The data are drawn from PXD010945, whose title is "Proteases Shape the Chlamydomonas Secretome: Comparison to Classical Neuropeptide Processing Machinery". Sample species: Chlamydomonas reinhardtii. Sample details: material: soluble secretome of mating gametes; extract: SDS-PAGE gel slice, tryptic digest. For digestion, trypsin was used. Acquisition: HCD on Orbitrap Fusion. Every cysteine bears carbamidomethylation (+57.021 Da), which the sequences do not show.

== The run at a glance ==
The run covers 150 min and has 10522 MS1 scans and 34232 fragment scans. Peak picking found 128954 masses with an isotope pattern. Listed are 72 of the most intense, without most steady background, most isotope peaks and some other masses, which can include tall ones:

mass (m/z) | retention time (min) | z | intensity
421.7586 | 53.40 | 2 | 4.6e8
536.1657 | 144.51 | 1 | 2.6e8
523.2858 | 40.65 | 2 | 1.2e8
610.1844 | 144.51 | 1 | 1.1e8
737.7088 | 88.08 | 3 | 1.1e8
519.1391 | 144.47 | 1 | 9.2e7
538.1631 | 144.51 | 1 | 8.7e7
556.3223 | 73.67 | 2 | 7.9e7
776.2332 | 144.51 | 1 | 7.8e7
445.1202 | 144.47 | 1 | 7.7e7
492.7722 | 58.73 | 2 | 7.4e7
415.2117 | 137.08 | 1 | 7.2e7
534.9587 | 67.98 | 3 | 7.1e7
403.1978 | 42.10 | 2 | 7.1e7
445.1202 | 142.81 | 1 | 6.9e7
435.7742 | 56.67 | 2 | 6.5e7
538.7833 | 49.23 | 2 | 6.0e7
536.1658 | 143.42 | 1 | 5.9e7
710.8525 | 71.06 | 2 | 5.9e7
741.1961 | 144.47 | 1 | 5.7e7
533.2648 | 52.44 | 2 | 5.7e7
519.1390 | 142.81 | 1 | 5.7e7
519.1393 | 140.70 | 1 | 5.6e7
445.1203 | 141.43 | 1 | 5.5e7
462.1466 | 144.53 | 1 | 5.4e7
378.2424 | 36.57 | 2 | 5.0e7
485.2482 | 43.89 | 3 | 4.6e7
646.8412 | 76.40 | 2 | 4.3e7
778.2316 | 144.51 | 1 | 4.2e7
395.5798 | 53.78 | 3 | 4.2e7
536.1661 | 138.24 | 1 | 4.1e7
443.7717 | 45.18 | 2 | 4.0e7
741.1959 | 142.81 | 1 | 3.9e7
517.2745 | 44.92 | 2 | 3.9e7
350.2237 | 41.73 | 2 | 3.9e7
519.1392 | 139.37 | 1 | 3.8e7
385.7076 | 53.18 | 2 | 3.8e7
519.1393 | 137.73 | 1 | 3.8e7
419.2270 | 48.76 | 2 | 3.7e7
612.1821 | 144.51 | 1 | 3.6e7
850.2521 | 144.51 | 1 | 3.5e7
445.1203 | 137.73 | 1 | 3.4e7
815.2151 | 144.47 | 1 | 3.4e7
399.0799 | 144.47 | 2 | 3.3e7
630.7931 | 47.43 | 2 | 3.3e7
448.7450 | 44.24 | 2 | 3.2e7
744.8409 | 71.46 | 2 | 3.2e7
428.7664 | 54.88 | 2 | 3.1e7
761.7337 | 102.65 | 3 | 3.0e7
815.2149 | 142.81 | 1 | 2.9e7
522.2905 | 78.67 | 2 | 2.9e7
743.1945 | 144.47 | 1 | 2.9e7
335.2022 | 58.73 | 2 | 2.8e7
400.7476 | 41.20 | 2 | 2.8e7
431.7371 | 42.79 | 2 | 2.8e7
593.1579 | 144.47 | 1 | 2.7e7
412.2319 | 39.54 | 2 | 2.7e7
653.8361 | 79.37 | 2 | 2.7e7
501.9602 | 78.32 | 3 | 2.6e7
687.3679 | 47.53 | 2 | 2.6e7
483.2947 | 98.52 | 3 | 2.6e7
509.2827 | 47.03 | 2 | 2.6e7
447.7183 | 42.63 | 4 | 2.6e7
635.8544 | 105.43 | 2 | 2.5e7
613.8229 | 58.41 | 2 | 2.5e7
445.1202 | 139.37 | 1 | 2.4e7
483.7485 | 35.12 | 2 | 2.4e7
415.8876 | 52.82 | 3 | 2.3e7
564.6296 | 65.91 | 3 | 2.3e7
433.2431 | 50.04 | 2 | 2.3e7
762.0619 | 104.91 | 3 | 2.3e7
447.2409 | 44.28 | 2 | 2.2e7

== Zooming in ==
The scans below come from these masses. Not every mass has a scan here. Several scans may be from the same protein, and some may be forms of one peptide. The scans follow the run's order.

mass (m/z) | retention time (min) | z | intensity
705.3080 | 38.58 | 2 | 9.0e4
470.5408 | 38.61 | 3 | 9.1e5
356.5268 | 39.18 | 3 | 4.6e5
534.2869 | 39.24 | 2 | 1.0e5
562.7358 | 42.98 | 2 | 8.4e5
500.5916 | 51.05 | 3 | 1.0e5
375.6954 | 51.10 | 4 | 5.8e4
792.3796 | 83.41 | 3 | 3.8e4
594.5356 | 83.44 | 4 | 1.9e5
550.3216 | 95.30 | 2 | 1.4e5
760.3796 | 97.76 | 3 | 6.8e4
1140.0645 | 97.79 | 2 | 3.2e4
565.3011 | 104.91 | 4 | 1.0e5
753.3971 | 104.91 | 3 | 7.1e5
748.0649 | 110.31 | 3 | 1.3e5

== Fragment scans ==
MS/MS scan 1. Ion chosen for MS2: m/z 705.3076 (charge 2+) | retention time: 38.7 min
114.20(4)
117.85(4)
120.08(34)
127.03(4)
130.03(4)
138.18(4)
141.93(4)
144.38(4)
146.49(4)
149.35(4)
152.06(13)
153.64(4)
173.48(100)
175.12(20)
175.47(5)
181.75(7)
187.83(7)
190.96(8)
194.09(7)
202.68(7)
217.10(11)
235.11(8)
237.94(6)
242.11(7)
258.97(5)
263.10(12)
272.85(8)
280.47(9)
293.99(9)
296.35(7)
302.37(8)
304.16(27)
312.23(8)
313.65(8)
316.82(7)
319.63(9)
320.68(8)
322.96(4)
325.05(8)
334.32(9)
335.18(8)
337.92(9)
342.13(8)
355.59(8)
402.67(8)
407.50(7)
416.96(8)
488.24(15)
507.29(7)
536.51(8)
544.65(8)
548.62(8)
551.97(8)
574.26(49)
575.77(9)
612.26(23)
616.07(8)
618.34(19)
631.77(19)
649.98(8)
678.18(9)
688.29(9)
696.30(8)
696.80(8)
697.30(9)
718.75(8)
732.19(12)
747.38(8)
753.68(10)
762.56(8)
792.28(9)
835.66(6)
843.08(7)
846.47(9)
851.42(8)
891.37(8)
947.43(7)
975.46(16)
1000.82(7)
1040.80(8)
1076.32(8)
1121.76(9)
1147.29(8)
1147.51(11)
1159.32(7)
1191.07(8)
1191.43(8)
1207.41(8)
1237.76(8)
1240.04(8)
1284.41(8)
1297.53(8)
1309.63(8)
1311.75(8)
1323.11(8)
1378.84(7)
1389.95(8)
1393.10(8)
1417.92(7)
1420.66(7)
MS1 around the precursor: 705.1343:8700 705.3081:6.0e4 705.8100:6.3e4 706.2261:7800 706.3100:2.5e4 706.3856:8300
Peak identities: 574.26 y9++ | 120.08 immonium F | 304.16 y2 | 175.12 y1 | 618.34 y4 | 631.77 y10++ | 975.46 y7 | 488.24 y7++ | 263.10 b2 | 1147.51 y9 | 792.28 b7 | 697.30 p-NH3++ M+1 | 696.30 p-H2O++ | 747.38 y5 | 235.11 a2 | 696.80 p-NH3++
Candidate sequences:
* FDGDNNEWKER | 99%

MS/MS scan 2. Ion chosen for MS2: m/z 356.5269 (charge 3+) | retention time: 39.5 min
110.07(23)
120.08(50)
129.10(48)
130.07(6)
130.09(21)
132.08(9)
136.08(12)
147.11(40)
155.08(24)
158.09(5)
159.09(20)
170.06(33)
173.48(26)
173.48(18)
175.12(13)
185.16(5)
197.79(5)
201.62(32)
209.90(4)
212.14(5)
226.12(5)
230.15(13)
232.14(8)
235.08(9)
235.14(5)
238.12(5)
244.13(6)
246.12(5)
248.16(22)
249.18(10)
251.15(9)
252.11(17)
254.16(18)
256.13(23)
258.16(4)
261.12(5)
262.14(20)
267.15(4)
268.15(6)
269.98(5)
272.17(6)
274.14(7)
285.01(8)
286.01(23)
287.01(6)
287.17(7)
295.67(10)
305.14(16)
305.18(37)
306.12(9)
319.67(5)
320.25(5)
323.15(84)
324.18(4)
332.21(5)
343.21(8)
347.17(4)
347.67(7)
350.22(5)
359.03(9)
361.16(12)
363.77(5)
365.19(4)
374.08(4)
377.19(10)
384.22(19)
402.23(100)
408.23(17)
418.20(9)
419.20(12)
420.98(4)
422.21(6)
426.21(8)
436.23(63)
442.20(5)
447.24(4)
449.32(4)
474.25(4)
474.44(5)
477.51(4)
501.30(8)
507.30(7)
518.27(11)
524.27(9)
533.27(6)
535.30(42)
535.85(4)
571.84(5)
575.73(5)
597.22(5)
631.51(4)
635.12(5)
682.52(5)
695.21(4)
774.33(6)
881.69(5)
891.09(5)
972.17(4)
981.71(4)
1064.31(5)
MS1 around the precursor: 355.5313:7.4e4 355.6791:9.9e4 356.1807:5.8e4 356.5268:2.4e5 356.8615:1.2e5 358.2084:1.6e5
Peak identities: 402.23 y4 | 323.15 b3 | 436.23 b4 | 129.10 y1-H2O | 535.30 b5 | 147.11 y1 | 305.18 y3 | 201.62 y4++ | 155.08 internal PG | 110.07 immonium H | 256.13 internal PGT | 248.16 y2 | 130.09 y1-NH3 | 384.22 y4-H2O | 408.23 a4 | 252.11 internal NH | 305.14 b3-H2O | 230.15 y2-H2O | 419.20 b4-NH3 | 518.27 b5-NH3 | 251.15 internal HI | 306.12 b3-NH3 | 287.17 y3-H2O | 507.30 a5 | 533.27 y5 | 268.15 b5++ | 350.22 internal HIV | 238.12 internal PGT-H2O | 158.09 a2 | 365.19 internal NHI
Candidate sequences:
* ANHIVMPGTK | 99%

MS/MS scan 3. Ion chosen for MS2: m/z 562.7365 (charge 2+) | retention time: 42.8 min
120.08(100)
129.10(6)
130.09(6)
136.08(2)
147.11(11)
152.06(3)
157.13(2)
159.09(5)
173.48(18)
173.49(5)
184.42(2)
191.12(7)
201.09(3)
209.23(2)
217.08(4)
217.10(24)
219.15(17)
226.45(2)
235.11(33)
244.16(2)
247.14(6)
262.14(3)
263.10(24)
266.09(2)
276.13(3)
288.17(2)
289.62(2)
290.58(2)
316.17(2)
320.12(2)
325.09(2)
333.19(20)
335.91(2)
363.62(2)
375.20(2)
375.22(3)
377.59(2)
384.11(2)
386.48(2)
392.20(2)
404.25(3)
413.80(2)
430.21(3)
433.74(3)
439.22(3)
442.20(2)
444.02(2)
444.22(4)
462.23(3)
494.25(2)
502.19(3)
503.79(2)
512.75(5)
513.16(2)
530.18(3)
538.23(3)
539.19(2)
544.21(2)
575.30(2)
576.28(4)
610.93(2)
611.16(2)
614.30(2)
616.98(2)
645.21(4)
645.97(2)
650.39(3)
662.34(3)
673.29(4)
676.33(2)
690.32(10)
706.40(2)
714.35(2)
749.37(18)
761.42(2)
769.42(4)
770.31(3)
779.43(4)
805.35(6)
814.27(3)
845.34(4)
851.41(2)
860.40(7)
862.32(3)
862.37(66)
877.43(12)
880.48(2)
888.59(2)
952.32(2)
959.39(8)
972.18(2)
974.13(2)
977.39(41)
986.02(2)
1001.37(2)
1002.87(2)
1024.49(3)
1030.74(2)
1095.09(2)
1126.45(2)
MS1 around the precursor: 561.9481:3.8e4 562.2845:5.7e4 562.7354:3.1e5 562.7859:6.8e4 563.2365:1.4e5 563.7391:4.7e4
Relative to scan 1, the neutral mass is about 285.14 Da lighter. Recurring here: that scan's b2. Shifted by that mass: scan 1's y4 to 333.19 (y2 here), y5 to 462.23 (y3 here), y7 to 690.32 (y5 here), y9 to 862.37 (y7 here).
Peak identities: 120.08 immonium F | 862.37 y7 | 977.39 y8 | 235.11 a2 | 263.10 b2 | 333.19 y2 | 147.11 y1 | 690.32 y5 | 959.39 y8-H2O | 129.10 y1-H2O | 130.09 y1-NH3 | 805.35 y6 | 159.09 immonium W | 845.34 y7-NH3 | 576.28 y4 | 444.22 y3-H2O | 673.29 y5-NH3 | 462.23 y3 | 320.12 b3 | 316.17 y2-NH3 | 544.21 internal NNEW
Candidate sequences:
* FDGDNNEWK | 99%

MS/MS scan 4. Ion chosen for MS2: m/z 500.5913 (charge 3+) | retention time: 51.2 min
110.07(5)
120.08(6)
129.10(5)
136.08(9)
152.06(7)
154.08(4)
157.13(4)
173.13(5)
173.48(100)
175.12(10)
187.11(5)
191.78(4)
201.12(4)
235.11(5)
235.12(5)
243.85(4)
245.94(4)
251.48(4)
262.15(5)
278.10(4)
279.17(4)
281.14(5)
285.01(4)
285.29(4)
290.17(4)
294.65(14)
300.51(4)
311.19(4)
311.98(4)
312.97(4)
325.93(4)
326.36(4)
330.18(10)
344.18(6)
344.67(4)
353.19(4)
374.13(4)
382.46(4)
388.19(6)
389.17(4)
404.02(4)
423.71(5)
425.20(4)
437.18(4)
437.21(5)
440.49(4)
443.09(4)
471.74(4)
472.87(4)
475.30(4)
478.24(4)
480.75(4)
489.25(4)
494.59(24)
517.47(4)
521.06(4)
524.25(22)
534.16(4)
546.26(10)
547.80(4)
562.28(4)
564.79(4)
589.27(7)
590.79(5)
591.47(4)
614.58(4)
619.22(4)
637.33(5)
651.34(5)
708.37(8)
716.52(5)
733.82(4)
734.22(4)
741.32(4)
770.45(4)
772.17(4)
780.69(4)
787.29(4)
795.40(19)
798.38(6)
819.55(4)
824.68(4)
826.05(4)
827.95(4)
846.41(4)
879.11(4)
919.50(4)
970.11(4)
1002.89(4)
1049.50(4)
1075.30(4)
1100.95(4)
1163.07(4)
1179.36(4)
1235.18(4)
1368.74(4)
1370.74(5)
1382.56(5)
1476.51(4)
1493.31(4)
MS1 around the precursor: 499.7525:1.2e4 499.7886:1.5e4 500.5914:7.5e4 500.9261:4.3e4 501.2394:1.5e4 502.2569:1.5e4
Peak identities: 494.59 p-H2O+++ | 524.25 y4 | 795.40 y7 | 294.65 b5-H2O++ | 175.12 y1 | 708.37 y6 | 589.27 b5-NH3 | 388.19 b7-NH3++ | 344.18 b6-H2O++ | 120.08 immonium F | 637.33 y5 | 437.21 y3 | 423.71 b8-NH3++ | 110.07 immonium H | 478.24 internal DKPH | 846.41 b8-NH3 | 564.79 y10++ | 353.19 b6++ | 344.67 b6-NH3++
Candidate sequences:
* QDKPHVSAISFDR | 99%

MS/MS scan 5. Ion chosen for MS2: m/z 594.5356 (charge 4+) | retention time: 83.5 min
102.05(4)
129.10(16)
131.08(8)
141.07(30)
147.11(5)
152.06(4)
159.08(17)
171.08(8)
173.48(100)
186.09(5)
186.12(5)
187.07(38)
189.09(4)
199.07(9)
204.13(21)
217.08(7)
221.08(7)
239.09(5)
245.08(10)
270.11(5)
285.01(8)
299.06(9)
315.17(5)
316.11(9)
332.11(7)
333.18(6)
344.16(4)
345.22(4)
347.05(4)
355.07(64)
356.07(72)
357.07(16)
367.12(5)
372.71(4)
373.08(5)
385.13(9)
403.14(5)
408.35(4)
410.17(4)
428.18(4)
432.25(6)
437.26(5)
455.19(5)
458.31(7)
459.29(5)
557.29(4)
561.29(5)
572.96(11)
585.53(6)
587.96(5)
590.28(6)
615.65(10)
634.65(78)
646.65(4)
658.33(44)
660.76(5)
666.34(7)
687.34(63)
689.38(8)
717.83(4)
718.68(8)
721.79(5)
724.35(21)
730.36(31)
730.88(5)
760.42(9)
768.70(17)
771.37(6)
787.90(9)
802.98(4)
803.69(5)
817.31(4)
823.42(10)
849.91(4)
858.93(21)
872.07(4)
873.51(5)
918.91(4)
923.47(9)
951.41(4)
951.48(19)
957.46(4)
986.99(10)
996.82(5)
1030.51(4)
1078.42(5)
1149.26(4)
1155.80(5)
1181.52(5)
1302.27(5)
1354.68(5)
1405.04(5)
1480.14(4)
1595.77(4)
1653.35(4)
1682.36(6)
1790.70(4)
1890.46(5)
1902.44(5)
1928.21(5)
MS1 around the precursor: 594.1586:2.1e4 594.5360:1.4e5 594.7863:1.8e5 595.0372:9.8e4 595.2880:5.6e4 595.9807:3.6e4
Peak identities: 634.65 y19+++ | 687.34 y21+++ | 658.33 y20+++ | 187.07 b2 | 730.36 y22+++ | 204.13 y2 | 858.93 y16++ | 951.48 y19++ | 159.08 a2 | 768.70 y23+++ | 129.10 y1-H2O | 572.96 y16+++ | 823.42 y15++ | 615.65 y18+++ | 986.99 y20++ | 245.08 internal DE | 199.07 internal ES-H2O | 760.42 y7 | 787.90 y14++ | 385.13 b4-H2O | 316.11 b3 | 689.38 y6 | 217.08 internal ES | 332.11 internal DES | 666.34 y12++ | 432.25 y4 | 590.28 p-NH3++++ | 333.18 y3 | 186.09 internal AGG | 147.11 y1 | 403.14 b4 | 437.26 y8++ | 186.12 y2-H2O | 315.17 y3-H2O | 873.51 y8 | 561.29 y5 | 102.05 immonium E | 557.29 y10-H2O++ | 1030.51 y21++ | 189.09 internal ES-CO
Candidate sequences:
* ADESAGGAAADKEAEELAKEVEGK | 99%

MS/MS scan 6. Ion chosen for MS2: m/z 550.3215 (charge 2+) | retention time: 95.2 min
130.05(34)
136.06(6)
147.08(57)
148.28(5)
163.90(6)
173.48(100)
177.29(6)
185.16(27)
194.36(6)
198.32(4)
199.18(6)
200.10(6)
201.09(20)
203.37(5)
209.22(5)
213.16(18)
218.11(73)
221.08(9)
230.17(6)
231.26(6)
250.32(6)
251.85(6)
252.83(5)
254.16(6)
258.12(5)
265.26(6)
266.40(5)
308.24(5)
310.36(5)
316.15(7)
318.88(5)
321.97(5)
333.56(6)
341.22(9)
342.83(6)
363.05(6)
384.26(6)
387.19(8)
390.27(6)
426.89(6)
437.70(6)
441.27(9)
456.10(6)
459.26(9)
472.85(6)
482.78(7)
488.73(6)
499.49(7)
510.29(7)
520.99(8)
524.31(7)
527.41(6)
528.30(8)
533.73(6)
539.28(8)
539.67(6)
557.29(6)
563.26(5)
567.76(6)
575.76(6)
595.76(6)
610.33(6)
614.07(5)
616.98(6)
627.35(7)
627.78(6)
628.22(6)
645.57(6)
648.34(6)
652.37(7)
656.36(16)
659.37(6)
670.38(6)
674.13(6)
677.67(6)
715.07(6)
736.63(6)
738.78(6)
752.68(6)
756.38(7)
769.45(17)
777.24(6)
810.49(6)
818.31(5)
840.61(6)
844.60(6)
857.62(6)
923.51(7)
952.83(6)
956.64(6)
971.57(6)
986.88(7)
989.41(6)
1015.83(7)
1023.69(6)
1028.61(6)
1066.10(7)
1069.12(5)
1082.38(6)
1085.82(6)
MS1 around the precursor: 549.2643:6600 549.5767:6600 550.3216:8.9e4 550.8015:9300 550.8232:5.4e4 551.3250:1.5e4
Peak identities: 218.11 y2 | 147.08 y1 | 130.05 y1-NH3 | 185.16 a2 | 201.09 y2-NH3 | 213.16 b2 | 769.45 b8 | 459.26 y5 | 441.27 b4 | 387.19 internal DSIA | 528.30 b5 | 510.29 b5-H2O | 316.15 internal IDS | 659.37 y7 | 200.10 y2-H2O
Candidate sequences:
* VIIDSIAGIAQ | 99%

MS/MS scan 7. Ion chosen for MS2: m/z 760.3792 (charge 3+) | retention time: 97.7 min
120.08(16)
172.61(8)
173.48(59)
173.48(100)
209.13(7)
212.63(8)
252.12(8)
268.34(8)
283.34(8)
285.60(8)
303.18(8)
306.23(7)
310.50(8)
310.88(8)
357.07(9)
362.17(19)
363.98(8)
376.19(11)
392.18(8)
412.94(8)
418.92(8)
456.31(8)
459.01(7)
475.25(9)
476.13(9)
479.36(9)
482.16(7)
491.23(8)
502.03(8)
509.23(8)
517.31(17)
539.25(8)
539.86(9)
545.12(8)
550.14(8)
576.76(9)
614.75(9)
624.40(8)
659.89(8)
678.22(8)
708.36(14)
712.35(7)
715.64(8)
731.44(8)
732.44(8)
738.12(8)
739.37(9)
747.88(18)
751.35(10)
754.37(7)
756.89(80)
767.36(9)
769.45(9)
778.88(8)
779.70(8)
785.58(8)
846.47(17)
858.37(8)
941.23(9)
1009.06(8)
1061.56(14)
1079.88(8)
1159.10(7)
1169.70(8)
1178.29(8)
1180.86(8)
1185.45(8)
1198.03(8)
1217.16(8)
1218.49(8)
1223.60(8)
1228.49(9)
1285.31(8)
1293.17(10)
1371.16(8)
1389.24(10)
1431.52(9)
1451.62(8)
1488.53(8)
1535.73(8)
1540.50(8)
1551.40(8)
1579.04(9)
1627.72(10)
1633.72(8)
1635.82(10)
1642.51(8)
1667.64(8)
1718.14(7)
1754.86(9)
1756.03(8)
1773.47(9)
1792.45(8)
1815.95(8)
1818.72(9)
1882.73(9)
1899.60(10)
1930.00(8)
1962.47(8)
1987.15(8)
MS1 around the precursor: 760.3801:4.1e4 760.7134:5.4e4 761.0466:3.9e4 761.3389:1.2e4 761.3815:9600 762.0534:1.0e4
Peak identities: 756.89 y14++ | 362.17 b3 | 747.88 y14-H2O++ | 846.47 y7 | 517.31 y4 | 120.08 immonium F | 708.36 y13++ | 1061.56 y10 | 376.19 internal DFI | 475.25 b4 | 767.36 b6 | 739.37 a6 | 509.23 internal PPQEG | 539.25 internal DFIY | 303.18 y2 | 731.44 y6 | 754.37 p-H2O+++
Candidate sequences:
* VDFIYEPPQEGSADTLTLQR | 90%

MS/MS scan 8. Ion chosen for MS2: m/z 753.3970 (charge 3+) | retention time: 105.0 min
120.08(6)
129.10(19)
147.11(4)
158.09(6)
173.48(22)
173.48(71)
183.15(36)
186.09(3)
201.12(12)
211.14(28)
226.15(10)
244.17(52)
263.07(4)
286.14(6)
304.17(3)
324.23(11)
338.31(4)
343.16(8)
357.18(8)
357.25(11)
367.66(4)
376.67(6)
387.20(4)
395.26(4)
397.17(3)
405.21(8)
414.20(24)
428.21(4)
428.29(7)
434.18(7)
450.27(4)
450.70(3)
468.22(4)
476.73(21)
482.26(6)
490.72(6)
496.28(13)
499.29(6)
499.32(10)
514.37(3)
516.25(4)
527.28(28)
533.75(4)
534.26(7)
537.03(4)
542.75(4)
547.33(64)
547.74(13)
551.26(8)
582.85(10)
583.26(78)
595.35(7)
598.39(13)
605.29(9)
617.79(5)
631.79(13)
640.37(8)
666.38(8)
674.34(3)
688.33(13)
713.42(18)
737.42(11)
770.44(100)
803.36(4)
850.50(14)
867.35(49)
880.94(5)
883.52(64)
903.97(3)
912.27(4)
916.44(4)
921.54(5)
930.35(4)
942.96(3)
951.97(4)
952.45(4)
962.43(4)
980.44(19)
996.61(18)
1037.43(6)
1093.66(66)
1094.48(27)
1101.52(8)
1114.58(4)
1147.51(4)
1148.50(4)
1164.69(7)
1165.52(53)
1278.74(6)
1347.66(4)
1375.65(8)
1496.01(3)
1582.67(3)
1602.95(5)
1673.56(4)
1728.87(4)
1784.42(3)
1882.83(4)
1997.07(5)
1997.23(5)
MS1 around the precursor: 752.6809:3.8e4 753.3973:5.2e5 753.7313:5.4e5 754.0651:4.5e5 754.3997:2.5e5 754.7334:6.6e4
Peak identities: 770.44 y8 | 583.26 b10++ | 1093.66 y11 | 883.52 y9 | 547.33 y11++ | 1165.52 b10 | 244.17 y2 | 867.35 b7 | 183.15 internal PL-CO | 211.14 internal PL | 1094.48 b9 | 414.20 internal DINA | 129.10 y1-H2O | 980.44 b8 | 713.42 y7 | 996.61 y10 | 496.28 internal PLLGD | 631.79 b11++ | 688.33 b12++ | 598.39 y6 | 547.74 b9++ | 357.25 y3 | 324.23 internal PLL | 499.32 y5 | 582.85 y12++ | 226.15 y2-H2O | 605.29 b5 | 1375.65 b12 | 1101.52 b10-CH4SO | 405.21 b3 | 343.16 internal DIN | 357.18 internal DVAA | 534.26 b4 | 434.18 b7++ | 595.35 internal PLLGDV | 1164.69 y12 | 428.29 y4 | 376.67 b6++ | 490.72 b8++ | 158.09 internal NA-CO | 1278.74 y13 | 286.14 internal LGD | 120.08 immonium F | 1147.51 b10-H2O | 147.11 y1 | 1347.66 a12 | 916.44 b8-CH4SO | 516.25 b4-H2O | 803.36 b7-CH4SO | 952.45 a8 | 367.66 b6-H2O++ | 395.26 internal APLL | 387.20 b3-H2O | 263.07 internal M(ox)D | 1148.50 b10-NH3 | 962.43 b8-H2O | 186.09 internal NA | 942.96 b18-NH3++
Candidate sequences:
* KFEEAM(ox)DINAPLLGDVAALPK | 99%

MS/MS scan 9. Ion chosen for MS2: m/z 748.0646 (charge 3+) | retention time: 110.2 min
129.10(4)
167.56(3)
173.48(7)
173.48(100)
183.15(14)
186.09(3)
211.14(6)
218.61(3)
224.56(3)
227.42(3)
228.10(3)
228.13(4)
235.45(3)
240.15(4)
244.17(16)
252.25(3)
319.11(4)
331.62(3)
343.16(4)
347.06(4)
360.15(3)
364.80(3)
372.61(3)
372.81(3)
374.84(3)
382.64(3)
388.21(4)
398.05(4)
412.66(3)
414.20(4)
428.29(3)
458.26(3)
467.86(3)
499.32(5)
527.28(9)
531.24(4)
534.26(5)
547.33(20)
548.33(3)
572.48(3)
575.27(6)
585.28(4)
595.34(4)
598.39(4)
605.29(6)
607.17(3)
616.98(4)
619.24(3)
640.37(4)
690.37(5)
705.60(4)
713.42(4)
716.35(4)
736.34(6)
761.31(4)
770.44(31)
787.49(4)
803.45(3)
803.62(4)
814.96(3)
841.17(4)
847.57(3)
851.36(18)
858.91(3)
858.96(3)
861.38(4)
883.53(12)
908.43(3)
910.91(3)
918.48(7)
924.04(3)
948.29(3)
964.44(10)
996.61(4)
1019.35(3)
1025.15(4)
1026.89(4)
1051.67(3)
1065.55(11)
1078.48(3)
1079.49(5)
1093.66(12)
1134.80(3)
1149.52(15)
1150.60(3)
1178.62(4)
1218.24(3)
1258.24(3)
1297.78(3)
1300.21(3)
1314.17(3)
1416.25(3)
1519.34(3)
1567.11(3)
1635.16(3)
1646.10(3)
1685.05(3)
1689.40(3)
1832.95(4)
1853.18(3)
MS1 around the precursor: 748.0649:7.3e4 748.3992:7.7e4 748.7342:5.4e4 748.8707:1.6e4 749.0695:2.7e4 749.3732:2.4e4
Relative to scan 8, this peptide measures about 16.00 Da lighter. Recurring here: scan 8's y5, y6, y7, y8, y9, y10, y11 and y11++. Shifted by that mass, divided by the ion's charge: scan 8's b7 to 851.36, b8 to 964.44, b9 to 1078.48, b10 to 1149.52, b10++ to 575.27.
Peak identities: 770.44 y8 | 547.33 y11++ | 851.36 b7 | 244.17 y2 | 1149.52 b10 | 1093.66 y11 | 883.53 y9 | 964.44 b8 | 575.27 b10++ | 736.34 b6 | 605.29 b5 | 534.26 b4 | 499.32 y5 | 598.39 y6 | 713.42 y7 | 129.10 y1-H2O | 996.61 y10 | 595.34 internal PLLGDV | 343.16 internal DIN | 414.20 internal DINA | 1078.48 b9 | 428.29 y4
Candidate sequences:
* KFEEAMDINAPLLGDVAALPK | 99%
Probable second peptide in the scan: GCTLFDLTVDDLK (2+), giving 319.11 b3 | 690.37 y6 | 803.45 y7 | 918.48 y8 | 1065.55 y9 | 1178.62 y10

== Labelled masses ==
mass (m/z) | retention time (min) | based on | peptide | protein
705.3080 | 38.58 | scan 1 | FDGDNNEWKER | RanBD1 domain-containing protein (A0A2K3DD98)
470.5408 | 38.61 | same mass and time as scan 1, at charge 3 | FDGDNNEWKER | RanBD1 domain-containing protein (A0A2K3DD98)
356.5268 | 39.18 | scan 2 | ANHIVMPGTK | RanBD1 domain-containing protein (A0A2K3DD98)
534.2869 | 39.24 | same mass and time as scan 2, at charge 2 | ANHIVMPGTK | RanBD1 domain-containing protein (A0A2K3DD98)
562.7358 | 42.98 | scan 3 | FDGDNNEWK | RanBD1 domain-containing protein (A0A2K3DD98)
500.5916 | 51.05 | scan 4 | QDKPHVSAISFDR | Ammonium transporter (A0A2K3DQF8)
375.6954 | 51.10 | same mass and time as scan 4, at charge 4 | QDKPHVSAISFDR | Ammonium transporter (A0A2K3DQF8)
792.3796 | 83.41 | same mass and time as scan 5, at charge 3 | ADESAGGAAADKEAEELAKEVEGK | RanBD1 domain-containing protein (A0A2K3DD98)
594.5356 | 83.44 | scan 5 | ADESAGGAAADKEAEELAKEVEGK | RanBD1 domain-containing protein (A0A2K3DD98)
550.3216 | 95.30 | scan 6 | VIIDSIAGIAQ | Ammonium transporter (A0A2K3DQF8)
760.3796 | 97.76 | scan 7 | VDFIYEPPQEGSADTLTLQR | Ammonium transporter (A0A2K3DQF8)
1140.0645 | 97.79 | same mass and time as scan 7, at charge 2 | VDFIYEPPQEGSADTLTLQR | Ammonium transporter (A0A2K3DQF8)
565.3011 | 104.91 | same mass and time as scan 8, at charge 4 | KFEEAM(ox)DINAPLLGDVAALPK | RanBD1 domain-containing protein (A0A2K3DD98)
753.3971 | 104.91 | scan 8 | KFEEAM(ox)DINAPLLGDVAALPK | RanBD1 domain-containing protein (A0A2K3DD98)
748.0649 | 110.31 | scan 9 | KFEEAMDINAPLLGDVAALPK | RanBD1 domain-containing protein (A0A2K3DD98)

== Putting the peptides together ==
- Scans 1, 2, 3, 5, 8 and 9: 5 peptides of RanBD1 domain-containing protein (CHLRE_09g394450v5, A0A2K3DD98). These scans cover residues 103-113, 143-152 and 196-240 of its 246 residues.
- Scans 4, 6 and 7: 3 peptides of Ammonium transporter (CHLRE_06g293051v5, A0A2K3DQF8). These scans cover residues 474-486, 531-550 and 772-782 of its 782 residues.